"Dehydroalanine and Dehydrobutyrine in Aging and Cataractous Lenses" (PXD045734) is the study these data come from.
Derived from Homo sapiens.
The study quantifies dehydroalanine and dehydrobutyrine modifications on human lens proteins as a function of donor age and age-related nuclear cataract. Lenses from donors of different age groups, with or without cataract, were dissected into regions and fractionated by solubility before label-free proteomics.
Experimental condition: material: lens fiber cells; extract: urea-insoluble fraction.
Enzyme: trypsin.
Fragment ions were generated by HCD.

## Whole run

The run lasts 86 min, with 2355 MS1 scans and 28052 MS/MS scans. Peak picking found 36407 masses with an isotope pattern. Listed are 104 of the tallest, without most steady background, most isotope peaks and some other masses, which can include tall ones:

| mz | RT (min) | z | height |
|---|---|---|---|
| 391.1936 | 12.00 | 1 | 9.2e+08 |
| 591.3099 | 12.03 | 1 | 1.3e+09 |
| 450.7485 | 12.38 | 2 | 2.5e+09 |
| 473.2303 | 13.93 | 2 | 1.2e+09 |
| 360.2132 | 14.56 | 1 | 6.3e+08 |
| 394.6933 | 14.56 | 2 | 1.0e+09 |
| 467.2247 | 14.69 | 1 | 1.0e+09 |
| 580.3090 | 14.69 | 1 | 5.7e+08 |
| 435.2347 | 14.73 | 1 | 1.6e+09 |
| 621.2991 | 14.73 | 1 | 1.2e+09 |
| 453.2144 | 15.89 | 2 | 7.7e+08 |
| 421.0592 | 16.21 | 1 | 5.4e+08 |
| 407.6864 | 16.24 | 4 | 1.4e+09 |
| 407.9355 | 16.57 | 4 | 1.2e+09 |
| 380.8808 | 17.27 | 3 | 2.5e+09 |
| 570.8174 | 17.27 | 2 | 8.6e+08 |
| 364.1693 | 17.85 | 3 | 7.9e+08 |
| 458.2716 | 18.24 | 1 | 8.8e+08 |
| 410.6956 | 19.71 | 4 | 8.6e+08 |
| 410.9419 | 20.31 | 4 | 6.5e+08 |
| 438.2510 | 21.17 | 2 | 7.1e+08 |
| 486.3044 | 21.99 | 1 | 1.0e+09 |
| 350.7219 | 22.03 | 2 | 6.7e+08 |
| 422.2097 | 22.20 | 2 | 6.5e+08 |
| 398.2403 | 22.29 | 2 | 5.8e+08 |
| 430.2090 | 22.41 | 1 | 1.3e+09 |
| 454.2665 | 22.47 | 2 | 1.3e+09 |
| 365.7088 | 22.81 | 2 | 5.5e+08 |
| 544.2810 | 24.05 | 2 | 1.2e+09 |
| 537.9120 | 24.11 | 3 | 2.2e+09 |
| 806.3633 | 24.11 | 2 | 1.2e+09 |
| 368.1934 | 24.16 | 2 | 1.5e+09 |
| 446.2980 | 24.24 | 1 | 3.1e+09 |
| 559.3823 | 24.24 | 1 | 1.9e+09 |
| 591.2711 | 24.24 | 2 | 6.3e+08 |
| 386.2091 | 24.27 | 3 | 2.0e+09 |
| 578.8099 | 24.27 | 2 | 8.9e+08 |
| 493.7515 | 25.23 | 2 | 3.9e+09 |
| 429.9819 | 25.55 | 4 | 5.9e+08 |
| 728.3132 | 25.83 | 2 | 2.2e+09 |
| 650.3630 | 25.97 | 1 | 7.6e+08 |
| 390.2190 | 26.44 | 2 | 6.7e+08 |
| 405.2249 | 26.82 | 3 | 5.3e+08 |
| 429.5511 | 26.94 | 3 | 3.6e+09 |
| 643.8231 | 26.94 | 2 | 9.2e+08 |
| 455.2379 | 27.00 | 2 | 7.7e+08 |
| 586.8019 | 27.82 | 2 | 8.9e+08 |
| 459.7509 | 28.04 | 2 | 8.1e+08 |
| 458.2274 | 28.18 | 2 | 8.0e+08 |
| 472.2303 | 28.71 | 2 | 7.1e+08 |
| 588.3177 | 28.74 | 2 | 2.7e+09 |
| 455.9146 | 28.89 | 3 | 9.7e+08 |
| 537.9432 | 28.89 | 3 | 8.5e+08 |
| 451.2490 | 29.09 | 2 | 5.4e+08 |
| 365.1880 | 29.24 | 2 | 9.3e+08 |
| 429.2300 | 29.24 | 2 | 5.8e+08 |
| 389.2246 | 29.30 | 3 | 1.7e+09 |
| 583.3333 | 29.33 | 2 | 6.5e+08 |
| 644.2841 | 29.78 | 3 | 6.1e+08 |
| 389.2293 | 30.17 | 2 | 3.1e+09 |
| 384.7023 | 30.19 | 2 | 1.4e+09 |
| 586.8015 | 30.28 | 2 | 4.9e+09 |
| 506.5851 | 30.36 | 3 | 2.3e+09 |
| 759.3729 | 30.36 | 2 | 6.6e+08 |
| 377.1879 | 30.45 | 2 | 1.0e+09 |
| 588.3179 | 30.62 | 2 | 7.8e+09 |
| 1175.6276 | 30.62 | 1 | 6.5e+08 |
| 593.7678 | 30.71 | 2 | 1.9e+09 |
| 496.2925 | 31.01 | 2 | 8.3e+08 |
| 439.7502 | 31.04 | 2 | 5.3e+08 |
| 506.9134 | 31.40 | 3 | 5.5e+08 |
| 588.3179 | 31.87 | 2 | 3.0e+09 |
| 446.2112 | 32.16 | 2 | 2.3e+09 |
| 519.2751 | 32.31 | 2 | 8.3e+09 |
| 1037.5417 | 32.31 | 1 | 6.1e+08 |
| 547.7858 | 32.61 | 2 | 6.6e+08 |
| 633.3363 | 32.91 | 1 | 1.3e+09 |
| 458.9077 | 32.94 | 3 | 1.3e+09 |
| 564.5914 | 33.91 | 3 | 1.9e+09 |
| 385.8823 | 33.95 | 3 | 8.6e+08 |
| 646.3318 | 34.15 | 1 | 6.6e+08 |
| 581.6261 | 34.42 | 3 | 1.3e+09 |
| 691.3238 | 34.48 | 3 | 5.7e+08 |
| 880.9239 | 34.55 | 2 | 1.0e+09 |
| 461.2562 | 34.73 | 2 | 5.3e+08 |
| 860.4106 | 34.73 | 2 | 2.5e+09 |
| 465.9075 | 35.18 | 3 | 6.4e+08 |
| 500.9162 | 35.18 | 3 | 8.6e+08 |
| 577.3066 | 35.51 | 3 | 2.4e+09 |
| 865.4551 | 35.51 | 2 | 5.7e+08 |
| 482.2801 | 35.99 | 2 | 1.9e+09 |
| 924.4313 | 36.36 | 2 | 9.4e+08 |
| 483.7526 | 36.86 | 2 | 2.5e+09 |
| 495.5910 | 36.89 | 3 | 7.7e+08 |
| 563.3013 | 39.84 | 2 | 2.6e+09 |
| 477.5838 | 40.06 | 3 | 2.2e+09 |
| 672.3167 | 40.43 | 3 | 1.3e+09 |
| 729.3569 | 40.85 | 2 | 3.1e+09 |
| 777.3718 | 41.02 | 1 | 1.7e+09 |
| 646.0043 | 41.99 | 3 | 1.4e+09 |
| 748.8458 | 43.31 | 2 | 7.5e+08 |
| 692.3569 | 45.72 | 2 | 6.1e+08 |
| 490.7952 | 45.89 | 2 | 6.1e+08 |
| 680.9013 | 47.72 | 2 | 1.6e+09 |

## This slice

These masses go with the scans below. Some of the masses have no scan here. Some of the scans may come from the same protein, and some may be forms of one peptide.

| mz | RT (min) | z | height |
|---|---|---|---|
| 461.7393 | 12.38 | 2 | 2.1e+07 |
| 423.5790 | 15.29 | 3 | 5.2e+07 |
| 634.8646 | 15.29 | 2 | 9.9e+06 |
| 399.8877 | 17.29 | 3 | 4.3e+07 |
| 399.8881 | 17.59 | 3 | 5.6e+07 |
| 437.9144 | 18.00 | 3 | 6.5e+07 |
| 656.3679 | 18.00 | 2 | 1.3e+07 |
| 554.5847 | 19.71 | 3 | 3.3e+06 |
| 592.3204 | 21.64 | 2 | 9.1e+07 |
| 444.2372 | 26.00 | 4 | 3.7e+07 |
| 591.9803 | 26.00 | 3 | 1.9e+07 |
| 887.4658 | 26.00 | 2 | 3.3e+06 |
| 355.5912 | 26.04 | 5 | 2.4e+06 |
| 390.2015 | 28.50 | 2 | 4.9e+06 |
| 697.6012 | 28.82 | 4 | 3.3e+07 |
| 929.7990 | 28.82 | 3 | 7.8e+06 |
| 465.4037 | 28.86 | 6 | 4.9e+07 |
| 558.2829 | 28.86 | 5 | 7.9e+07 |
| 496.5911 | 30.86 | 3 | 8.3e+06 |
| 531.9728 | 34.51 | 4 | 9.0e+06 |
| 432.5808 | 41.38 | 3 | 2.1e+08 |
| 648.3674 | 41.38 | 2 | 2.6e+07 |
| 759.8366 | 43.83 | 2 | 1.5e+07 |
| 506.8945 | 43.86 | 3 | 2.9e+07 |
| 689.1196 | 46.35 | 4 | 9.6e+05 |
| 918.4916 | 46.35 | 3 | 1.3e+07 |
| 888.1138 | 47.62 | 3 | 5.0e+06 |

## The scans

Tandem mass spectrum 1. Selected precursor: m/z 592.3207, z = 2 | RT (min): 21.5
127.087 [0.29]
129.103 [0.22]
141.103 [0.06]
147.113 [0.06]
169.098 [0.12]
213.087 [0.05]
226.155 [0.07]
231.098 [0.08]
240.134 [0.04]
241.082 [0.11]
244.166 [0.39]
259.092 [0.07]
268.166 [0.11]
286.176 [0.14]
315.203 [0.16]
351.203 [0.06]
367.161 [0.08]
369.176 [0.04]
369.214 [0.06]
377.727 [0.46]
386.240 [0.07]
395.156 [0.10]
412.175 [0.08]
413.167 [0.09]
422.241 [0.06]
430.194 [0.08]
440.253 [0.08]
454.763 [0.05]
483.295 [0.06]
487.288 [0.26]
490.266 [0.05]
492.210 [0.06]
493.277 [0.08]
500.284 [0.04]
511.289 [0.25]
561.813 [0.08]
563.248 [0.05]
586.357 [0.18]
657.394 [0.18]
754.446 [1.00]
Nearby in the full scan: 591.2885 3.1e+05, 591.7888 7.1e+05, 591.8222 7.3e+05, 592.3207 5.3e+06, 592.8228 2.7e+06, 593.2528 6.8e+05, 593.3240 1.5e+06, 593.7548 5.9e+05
Leading candidate: EEK(+43.01)PAVTAAPK
Reliability: 0.90
Labelled peaks: {"129.103": "y(1)-H2O", "141.103": "PA-CO internal", "147.113": "y(1)", "169.098": "PA internal", "226.155": "y(2)-H2O", "231.098": "a(2)", "240.134": "AAP internal", "241.082": "b(2)-H2O", "244.166": "y(2)", "259.092": "b(2)", "268.166": "PAV internal", "315.203": "y(3)", "369.214": "y(4)-NH3", "377.727": "y(8) 2+", "386.240": "y(4)", "413.167": "b(3)-NH3", "430.194": "b(3)", "440.253": "PAVTA internal", "454.763": "y(9)-NH3 2+", "487.288": "y(5)", "511.289": "PAVTAA internal", "586.357": "y(6)", "657.394": "y(7)", "754.446": "y(8)"}

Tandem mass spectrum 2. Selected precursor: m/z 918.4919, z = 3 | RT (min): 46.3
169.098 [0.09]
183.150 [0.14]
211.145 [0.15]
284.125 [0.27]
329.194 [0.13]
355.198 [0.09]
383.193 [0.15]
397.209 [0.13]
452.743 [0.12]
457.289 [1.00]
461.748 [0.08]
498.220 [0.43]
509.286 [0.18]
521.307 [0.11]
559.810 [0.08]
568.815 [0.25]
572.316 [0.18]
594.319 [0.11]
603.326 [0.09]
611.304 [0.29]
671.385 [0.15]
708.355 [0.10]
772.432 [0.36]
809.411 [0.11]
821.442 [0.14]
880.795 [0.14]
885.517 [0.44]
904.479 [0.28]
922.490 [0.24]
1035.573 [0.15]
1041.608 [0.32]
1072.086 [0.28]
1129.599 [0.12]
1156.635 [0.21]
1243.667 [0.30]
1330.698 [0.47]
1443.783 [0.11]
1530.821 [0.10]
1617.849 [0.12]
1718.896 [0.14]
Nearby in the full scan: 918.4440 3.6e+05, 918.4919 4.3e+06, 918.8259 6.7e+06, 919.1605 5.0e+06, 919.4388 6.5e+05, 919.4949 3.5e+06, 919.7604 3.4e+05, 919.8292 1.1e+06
Leading candidate: IPADVDPLTITSSLSSDGVLTVN(+0.98)GPRK
Reliability: 0.95
Labelled peaks: {"169.098": "PA internal", "183.150": "a(2)", "211.145": "b(2)", "284.125": "PAD internal", "383.193": "PADV internal", "397.209": "b(4)", "457.289": "y(4)", "498.220": "PADVD internal", "521.307": "y(10) 2+", "572.316": "y(5)", "611.304": "b(6)", "671.385": "y(6)", "708.355": "b(7)", "772.432": "y(7)", "821.442": "b(8)", "880.795": "y(26) 3+", "885.517": "y(8)", "904.479": "b(9)-H2O", "922.490": "b(9)", "1035.573": "b(10)", "1041.608": "y(10)", "1072.086": "y(21) 2+", "1129.599": "y(22) 2+", "1156.635": "y(11)", "1243.667": "y(12)", "1330.698": "y(13)", "1443.783": "y(14)", "1530.821": "y(15)", "1617.849": "y(16)", "1718.896": "y(17)"}

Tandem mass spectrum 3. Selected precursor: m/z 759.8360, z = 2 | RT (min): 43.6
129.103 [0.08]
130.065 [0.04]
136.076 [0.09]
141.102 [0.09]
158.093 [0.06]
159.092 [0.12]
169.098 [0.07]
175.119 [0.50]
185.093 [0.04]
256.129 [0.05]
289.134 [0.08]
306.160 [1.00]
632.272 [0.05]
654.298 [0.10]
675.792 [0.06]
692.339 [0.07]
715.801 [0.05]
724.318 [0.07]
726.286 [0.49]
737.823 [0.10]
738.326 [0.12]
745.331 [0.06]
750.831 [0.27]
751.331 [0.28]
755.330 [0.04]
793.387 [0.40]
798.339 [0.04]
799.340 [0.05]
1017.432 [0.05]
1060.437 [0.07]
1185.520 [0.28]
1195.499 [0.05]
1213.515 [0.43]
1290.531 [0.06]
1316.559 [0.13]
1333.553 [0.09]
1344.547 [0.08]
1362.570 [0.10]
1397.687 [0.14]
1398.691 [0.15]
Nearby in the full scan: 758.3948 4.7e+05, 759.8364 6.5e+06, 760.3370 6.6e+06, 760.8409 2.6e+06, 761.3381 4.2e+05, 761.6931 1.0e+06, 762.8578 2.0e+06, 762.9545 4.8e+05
Leading candidate: APSWFDTGLSEMR plus a sodium ion in place of a proton (+21.982 Da), site not determined
Reliability: 0.90
Labelled peaks: {"141.102": "a(2)", "158.093": "y(1)-NH3", "159.092": "Imm-W", "169.098": "b(2)", "175.119": "y(1)", "185.093": "PS internal", "256.129": "b(3)", "289.134": "y(2)-NH3", "306.160": "y(2)", "632.272": "y(10) 2+", "675.792": "y(11) 2+", "692.339": "y(6)", "715.801": "y(12)-NH3 2+", "724.318": "y(12) 2+", "726.286": "b(6)", "750.831": "precursor-H2O 2+", "751.331": "precursor-NH3 2+", "793.387": "y(7)", "1060.437": "y(9)-NH3", "1185.520": "a(11)", "1195.499": "b(11)-H2O", "1213.515": "b(11)", "1316.559": "a(12)", "1333.553": "y(11)-NH3", "1344.547": "b(12)"}

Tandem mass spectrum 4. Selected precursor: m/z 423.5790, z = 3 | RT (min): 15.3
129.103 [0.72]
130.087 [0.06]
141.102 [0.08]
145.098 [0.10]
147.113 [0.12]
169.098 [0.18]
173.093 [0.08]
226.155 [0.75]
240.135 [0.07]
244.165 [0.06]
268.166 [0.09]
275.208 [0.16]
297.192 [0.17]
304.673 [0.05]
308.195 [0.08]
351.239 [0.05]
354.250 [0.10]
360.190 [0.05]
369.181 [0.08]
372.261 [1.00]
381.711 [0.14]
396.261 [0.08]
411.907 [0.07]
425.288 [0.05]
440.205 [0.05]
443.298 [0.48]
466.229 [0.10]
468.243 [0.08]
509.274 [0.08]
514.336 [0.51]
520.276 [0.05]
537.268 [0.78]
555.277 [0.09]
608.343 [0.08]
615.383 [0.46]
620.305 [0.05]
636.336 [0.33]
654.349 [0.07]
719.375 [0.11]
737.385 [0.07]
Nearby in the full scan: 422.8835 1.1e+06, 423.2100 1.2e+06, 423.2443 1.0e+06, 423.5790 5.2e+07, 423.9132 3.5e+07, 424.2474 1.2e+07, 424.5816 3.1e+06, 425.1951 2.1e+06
Leading candidate: EEKPAVTAAPKK
Reliability: 0.99
Labelled peaks: {"129.103": "y(1)-H2O", "130.087": "y(1)-NH3", "141.102": "PA-CO internal", "145.098": "TA-CO internal", "147.113": "y(1)", "169.098": "PA internal", "173.093": "TA internal", "226.155": "KP internal", "240.135": "AAP internal", "268.166": "PAV internal", "275.208": "y(2)", "297.192": "KPA internal", "308.195": "y(6) 2+", "354.250": "y(3)-H2O", "369.181": "b(3)-H2O", "372.261": "y(3)", "396.261": "KPAV internal", "425.288": "y(4)-H2O", "443.298": "y(4)", "466.229": "b(4)-H2O", "514.336": "y(5)", "537.268": "b(5)-H2O", "555.277": "b(5)", "615.383": "y(6)", "636.336": "b(6)-H2O", "654.349": "b(6)", "737.385": "b(7)-H2O"}

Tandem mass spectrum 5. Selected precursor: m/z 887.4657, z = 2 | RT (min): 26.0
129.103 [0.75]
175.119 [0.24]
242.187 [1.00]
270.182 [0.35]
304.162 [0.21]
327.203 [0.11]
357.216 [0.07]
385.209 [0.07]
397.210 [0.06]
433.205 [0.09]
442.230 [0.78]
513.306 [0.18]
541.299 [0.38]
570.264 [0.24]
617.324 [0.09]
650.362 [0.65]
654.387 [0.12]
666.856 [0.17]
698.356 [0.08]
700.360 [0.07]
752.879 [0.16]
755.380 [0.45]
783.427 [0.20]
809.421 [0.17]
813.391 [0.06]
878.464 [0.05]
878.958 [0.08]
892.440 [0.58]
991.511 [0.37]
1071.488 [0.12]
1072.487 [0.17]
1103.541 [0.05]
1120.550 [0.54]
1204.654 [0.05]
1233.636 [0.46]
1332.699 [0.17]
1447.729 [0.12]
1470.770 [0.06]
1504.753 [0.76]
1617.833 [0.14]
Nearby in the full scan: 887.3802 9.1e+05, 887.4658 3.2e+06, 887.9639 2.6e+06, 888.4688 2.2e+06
Leading candidate: (+57.02)-VLGDVIEVHGKHEER
Reliability: 0.90
Labelled peaks: {"129.103": "a(1)", "175.119": "y(1)", "242.187": "a(2)", "270.182": "b(2)", "304.162": "y(2)", "327.203": "b(3)", "385.209": "LGDV internal", "433.205": "y(3)", "442.230": "b(4)", "513.306": "a(5)", "541.299": "b(5)", "570.264": "y(4)", "617.324": "y(10) 2+", "654.387": "b(6)", "666.856": "y(11) 2+", "698.356": "y(5)", "752.879": "y(13) 2+", "755.380": "y(6)", "783.427": "b(7)", "809.421": "y(14) 2+", "878.464": "precursor-H2O 2+", "878.958": "precursor-NH3 2+", "892.440": "y(7)", "991.511": "y(8)", "1120.550": "y(9)", "1233.636": "y(10)", "1332.699": "y(11)", "1447.729": "y(12)", "1470.770": "b(13)", "1504.753": "y(13)", "1617.833": "y(14)"}

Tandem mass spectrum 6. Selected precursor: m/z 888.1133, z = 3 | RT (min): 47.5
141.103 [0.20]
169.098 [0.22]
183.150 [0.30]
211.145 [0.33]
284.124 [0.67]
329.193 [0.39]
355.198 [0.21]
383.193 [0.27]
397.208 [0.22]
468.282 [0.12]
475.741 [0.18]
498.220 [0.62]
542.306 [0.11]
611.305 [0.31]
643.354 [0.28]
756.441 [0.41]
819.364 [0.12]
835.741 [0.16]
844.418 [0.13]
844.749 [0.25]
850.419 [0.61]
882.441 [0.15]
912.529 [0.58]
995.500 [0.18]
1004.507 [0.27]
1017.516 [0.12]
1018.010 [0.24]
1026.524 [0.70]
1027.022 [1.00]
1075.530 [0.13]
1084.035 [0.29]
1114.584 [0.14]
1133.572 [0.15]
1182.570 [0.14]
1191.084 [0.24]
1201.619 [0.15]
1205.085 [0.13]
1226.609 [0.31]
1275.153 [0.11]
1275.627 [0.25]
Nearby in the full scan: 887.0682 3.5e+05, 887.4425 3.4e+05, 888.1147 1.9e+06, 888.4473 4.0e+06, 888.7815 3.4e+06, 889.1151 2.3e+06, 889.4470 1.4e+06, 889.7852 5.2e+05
Leading candidate: no reliable match

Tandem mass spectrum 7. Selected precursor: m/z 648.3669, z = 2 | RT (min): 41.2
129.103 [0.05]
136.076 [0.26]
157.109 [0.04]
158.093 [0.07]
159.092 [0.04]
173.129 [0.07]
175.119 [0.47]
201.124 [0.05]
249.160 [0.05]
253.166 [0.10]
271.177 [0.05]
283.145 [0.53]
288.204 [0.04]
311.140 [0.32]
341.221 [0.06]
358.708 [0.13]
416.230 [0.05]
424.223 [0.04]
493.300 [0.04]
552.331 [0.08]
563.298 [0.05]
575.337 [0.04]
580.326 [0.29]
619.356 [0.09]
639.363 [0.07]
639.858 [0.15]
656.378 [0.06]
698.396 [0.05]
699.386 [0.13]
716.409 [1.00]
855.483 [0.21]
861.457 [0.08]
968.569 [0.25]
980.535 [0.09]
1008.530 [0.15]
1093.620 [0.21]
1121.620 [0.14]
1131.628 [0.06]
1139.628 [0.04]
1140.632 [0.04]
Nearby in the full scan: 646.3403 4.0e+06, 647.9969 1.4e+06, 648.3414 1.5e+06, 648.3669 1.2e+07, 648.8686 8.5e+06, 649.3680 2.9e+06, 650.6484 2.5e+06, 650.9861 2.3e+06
Leading candidate: FYLRPPSFLR
Reliability: 0.99
Labelled peaks: {"136.076": "Imm-Y", "157.109": "y(1)-H2O", "158.093": "y(1)-NH3", "175.119": "y(1)", "271.177": "y(2)-NH3", "283.145": "a(2)", "288.204": "y(2)", "311.140": "b(2)", "358.708": "y(6) 2+", "424.223": "b(3)", "493.300": "y(8) 2+", "552.331": "a(4)", "563.298": "b(4)-NH3", "580.326": "b(4)", "619.356": "y(5)", "639.363": "precursor-H2O 2+", "639.858": "precursor-NH3 2+", "698.396": "y(6)-H2O", "699.386": "y(6)-NH3", "716.409": "y(6)", "855.483": "y(7)-NH3", "861.457": "b(7)", "968.569": "y(8)-NH3", "980.535": "a(8)", "1008.530": "b(8)", "1093.620": "a(9)", "1121.620": "b(9)", "1131.628": "y(9)-NH3"}

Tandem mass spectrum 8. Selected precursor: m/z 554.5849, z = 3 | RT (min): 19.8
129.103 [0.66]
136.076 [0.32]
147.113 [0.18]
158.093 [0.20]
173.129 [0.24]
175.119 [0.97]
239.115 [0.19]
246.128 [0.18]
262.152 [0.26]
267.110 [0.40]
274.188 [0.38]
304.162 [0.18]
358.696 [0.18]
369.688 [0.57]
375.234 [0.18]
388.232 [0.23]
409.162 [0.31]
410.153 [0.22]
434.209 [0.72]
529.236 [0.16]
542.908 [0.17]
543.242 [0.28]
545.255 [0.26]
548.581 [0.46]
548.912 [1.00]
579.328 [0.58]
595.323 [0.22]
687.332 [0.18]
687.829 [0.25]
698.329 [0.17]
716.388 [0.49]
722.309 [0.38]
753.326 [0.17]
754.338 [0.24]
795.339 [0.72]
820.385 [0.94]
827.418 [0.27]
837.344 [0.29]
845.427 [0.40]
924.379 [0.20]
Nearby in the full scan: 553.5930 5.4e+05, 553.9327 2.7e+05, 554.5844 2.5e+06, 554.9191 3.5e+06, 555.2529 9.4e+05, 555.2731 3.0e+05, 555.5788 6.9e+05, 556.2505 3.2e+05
Leading candidate: HEERQDEHGFISR + a sodium ion in place of a proton (+21.982 Da) (site open)
Reliability: 0.90
Labelled peaks: {"158.093": "y(1)-NH3", "175.119": "y(1)", "239.115": "a(2)", "262.152": "y(2)", "267.110": "b(2)", "358.696": "y(6) 2+", "375.234": "y(3)", "434.209": "y(7) 2+", "529.236": "ERQD internal", "548.581": "precursor-H2O 3+", "548.912": "precursor-NH3 3+", "579.328": "y(5)", "698.329": "y(11) 2+", "716.388": "y(6)", "754.338": "y(12)-NH3 2+", "795.339": "b(6)"}

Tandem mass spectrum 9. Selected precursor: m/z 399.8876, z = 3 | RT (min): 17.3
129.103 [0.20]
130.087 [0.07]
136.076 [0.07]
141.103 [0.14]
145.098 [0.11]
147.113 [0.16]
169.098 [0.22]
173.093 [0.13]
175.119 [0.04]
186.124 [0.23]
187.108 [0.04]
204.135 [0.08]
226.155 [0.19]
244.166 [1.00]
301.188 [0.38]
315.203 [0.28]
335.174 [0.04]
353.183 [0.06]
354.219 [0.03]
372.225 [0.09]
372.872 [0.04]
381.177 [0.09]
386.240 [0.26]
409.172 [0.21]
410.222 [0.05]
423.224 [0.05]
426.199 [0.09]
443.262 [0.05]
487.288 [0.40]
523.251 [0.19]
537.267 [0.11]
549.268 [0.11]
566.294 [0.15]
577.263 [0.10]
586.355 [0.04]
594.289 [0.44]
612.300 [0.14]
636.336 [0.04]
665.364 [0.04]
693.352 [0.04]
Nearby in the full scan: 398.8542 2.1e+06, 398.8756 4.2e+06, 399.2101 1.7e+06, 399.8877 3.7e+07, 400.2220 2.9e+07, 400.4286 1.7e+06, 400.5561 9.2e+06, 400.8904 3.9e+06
Against scan 1, this peptide measures about 14.01 Da heavier. Recurring here: scan 1's y(1), y(2), y(3), y(4), y(5) and y(6).
Leading candidate: (+57.02)-EEKPAVTAAPK
Reliability: 0.55
Runners-up: EEK(+57.02)PAVTAAPK (0.10); EE(+57.02)KPAVTAAPK (0.05); E(+57.02)EKPAVTAAPK (0.05)
The peaks do not settle the modification site.
Labelled peaks (best match): {"129.103": "y(1)-H2O", "130.087": "y(1)-NH3", "141.103": "PA-CO internal", "145.098": "TA-CO internal", "147.113": "y(1)", "169.098": "PA internal", "173.093": "TA internal", "226.155": "y(2)-H2O", "244.166": "y(2)", "315.203": "y(3)", "386.240": "y(4)", "426.199": "b(3)-H2O", "487.288": "y(5)", "523.251": "b(4)-H2O", "586.355": "y(6)", "594.289": "b(5)-H2O", "612.300": "b(5)", "693.352": "b(6)-H2O"}

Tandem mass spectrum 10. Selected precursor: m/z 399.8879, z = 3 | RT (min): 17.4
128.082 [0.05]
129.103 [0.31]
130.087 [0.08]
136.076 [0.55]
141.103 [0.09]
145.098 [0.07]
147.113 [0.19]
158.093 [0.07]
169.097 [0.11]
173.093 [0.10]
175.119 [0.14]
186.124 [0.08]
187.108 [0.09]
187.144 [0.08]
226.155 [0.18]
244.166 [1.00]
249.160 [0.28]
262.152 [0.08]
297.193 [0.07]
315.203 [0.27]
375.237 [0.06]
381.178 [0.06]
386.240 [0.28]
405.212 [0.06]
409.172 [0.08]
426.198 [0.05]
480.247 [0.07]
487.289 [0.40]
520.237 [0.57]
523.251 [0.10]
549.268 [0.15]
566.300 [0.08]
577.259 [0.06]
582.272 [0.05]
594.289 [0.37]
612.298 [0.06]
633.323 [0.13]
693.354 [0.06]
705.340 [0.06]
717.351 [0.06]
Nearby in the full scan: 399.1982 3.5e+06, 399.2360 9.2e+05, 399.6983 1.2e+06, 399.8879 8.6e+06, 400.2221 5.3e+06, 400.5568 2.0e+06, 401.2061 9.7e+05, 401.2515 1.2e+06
Leading candidate: (+57.02)-EEKPAVTAAPK
Reliability: 0.45
Runners-up: EEK(+57.02)PAVTAAPK (0.10); EE(+57.02)KPAVTAAPK (0.10); E(+57.02)EKPAVTAAPK (0.05)
The peaks do not settle the modification site.
Labelled peaks (best match): {"129.103": "y(1)-H2O", "130.087": "y(1)-NH3", "141.103": "PA-CO internal", "145.098": "TA-CO internal", "147.113": "y(1)", "169.097": "PA internal", "173.093": "TA internal", "226.155": "y(2)-H2O", "244.166": "y(2)", "297.193": "y(3)-H2O", "315.203": "y(3)", "386.240": "y(4)", "426.198": "b(3)-H2O", "487.289": "y(5)", "523.251": "b(4)-H2O", "594.289": "b(5)-H2O", "612.298": "b(5)", "693.354": "b(6)-H2O"}

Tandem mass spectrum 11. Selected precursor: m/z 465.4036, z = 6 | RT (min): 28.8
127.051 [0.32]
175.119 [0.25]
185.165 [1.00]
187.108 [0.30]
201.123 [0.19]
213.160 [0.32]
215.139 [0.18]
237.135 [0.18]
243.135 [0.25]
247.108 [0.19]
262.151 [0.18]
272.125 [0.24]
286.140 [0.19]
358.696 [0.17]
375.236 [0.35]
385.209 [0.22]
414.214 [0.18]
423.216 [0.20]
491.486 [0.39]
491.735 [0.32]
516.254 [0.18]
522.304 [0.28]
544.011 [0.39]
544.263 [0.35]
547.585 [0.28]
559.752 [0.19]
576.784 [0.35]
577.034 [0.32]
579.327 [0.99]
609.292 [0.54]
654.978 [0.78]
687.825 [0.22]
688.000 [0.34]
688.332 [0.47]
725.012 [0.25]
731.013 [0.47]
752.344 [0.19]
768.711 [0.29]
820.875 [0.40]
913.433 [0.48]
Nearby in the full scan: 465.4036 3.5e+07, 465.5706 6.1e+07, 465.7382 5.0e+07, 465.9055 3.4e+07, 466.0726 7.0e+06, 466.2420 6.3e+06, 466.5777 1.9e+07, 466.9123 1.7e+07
Against scan 8, the neutral mass is about 1125.65 Da heavier. The peaks in common include scan 8's y(1), y(2), y(3), y(5) and y(6) 2+.
Leading candidate: VLGDVIEVHGKHEERQ(+0.98)DEHGFISR
Reliability: 0.90
Labelled peaks: {"175.119": "y(1)", "185.165": "a(2)", "201.123": "IS internal", "213.160": "b(2)", "215.139": "IE-CO internal", "237.135": "VH internal", "243.135": "IE internal", "262.151": "y(2)", "272.125": "GDV internal", "286.140": "LGD internal", "358.696": "y(6) 2+", "375.236": "y(3)", "385.209": "b(4)", "414.214": "y(7)-H2O 2+", "423.216": "y(7) 2+", "522.304": "y(4)", "547.585": "y(13) 3+", "579.327": "y(5)", "609.292": "y(15) 3+", "654.978": "y(16) 3+", "687.825": "y(11) 2+", "688.000": "y(17) 3+", "688.332": "y(17) 3+ isotope", "731.013": "y(18) 3+", "752.344": "y(12) 2+", "768.711": "y(19) 3+", "820.875": "y(13) 2+", "913.433": "y(15) 2+"}

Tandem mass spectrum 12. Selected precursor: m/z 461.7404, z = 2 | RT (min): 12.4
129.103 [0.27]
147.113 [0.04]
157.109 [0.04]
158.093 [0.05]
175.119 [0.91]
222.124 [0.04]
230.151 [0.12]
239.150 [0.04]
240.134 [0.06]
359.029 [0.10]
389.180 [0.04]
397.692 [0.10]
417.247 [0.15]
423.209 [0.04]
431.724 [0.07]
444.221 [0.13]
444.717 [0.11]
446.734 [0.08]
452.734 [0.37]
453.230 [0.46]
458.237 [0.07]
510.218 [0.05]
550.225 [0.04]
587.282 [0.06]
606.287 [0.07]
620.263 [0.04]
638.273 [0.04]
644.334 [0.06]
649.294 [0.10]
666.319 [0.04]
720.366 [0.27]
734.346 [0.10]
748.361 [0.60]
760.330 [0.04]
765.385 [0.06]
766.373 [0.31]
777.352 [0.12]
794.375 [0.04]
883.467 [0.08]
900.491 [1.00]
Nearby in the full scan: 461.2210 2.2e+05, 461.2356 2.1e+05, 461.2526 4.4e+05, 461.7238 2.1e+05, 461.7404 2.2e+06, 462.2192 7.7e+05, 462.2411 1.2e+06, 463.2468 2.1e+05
Leading candidate: KQVSGPER with a sodium ion in place of a proton (+21.982 Da); the site is not settled
Reliability: 0.40
Labelled peaks: {"157.109": "y(1)-H2O", "158.093": "y(1)-NH3", "175.119": "y(1)", "239.150": "b(2)-H2O", "240.134": "b(2)-NH3", "389.180": "y(7)-NH3 2+", "397.692": "y(7) 2+", "452.734": "precursor-H2O 2+", "453.230": "precursor-NH3 2+", "550.225": "y(5)-NH3", "649.294": "y(6)-NH3", "666.319": "y(6)", "720.366": "a(7)", "748.361": "b(7)", "777.352": "y(7)-NH3", "794.375": "y(7)"}

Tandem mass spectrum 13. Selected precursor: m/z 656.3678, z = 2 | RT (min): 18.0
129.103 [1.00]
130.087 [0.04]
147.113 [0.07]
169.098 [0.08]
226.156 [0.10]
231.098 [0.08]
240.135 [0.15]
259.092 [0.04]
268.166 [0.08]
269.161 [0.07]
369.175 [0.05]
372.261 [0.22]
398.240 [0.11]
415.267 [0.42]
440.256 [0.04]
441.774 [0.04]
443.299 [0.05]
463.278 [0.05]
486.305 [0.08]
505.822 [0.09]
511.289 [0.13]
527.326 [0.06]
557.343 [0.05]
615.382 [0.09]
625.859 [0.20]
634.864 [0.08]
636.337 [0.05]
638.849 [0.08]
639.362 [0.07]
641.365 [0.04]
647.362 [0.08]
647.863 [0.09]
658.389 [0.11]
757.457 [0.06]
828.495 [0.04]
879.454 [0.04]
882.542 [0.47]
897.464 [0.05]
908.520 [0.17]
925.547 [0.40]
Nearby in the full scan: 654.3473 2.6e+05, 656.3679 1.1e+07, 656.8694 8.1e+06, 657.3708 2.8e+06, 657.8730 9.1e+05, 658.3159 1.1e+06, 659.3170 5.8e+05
Relative to scan 4, this peptide measures about 43.01 Da heavier. The peaks in common include scan 4's y(1). Moved by the same mass: scan 4's y(3) to 415.267, y(4) to 486.305, y(5) to 557.343, y(6) to 658.389.
Leading candidate: EEKPAVTAAPK(+43.01)K
Reliability: 0.85
Labelled peaks: {"129.103": "y(1)-H2O", "130.087": "y(1)-NH3", "147.113": "y(1)", "169.098": "PA internal", "226.156": "KP internal", "231.098": "a(2)", "240.135": "AAP internal", "259.092": "b(2)", "268.166": "PAV internal", "269.161": "PK(+43.01) internal", "369.175": "b(3)-H2O", "398.240": "y(3)-NH3", "415.267": "y(3)", "463.278": "y(9) 2+", "486.305": "y(4)", "511.289": "PAVTAA internal", "527.326": "y(10) 2+", "557.343": "y(5)", "636.337": "b(6)-H2O", "641.365": "y(6)-NH3", "647.362": "precursor-H2O 2+", "647.863": "precursor-H2O 2+ isotope", "658.389": "y(6)", "757.457": "y(7)", "828.495": "y(8)", "879.454": "b(9)-H2O", "897.464": "b(9)", "908.520": "y(9)-NH3", "925.547": "y(9)"}

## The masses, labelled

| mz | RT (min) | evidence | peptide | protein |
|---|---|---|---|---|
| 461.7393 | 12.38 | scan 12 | KQVSGPER and a sodium ion in place of a proton (+21.982 Da), position not fixed by the fragments (only a guess) | CRYAB, if the peptide is right |
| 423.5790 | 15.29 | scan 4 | EEKPAVTAAPKK | CRYAB |
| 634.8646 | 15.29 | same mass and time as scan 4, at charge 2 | EEKPAVTAAPKK | CRYAB |
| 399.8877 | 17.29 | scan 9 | (+57.02)-EEKPAVTAAPK (uncertain) | CRYAB, if the peptide is right |
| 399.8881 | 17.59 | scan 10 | (+57.02)-EEKPAVTAAPK (only a guess) | CRYAB, if the peptide is right |
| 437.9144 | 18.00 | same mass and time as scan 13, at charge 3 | EEKPAVTAAPK(+43.01)K | CRYAB |
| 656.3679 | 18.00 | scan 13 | EEKPAVTAAPK(+43.01)K | CRYAB |
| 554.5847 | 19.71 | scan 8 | HEERQDEHGFISR plus a sodium ion in place of a proton (+21.982 Da), site not determined | CRYAB |
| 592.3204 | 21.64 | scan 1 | EEK(+43.01)PAVTAAPK | CRYAB |
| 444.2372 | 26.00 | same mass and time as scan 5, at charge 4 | (+57.02)-VLGDVIEVHGKHEER | CRYAB |
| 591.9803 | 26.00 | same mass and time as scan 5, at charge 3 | (+57.02)-VLGDVIEVHGKHEER | CRYAB |
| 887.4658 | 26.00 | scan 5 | (+57.02)-VLGDVIEVHGKHEER | CRYAB |
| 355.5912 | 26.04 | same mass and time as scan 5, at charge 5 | (+57.02)-VLGDVIEVHGKHEER | CRYAB |
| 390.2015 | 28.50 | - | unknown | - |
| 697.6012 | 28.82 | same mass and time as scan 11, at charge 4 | VLGDVIEVHGKHEERQ(+0.98)DEHGFISR | CRYAB |
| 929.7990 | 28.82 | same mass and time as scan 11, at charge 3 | VLGDVIEVHGKHEERQ(+0.98)DEHGFISR | CRYAB |
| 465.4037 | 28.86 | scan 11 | VLGDVIEVHGKHEERQ(+0.98)DEHGFISR | CRYAB |
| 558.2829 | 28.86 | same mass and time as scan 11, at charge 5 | VLGDVIEVHGKHEERQ(+0.98)DEHGFISR | CRYAB |
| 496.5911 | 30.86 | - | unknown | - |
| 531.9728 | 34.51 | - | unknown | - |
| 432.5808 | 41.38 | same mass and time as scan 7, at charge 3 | FYLRPPSFLR | CRYAB |
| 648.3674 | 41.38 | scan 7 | FYLRPPSFLR | CRYAB |
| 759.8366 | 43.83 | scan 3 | APSWFDTGLSEMR, carrying a sodium ion in place of a proton (+21.982 Da) at an undetermined site | CRYAB |
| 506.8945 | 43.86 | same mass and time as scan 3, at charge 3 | APSWFDTGLSEMR and a sodium ion in place of a proton (+21.982 Da), position not fixed by the fragments | CRYAB |
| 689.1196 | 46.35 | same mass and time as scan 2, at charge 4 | IPADVDPLTITSSLSSDGVLTVN(+0.98)GPRK | CRYAB |
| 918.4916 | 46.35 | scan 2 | IPADVDPLTITSSLSSDGVLTVN(+0.98)GPRK | CRYAB |
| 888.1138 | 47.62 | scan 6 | unknown | - |

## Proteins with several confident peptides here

- Scans 1, 2, 3, 4, 5, 7, 8, 11 and 13: 8 peptides of Alpha-crystallin B chain (CRYAB, P02511). These scans cover residues 47-69, 93-116, 124-150 and 164-175 of its 175 residues. Scans 9, 10 and 12 may belong here too.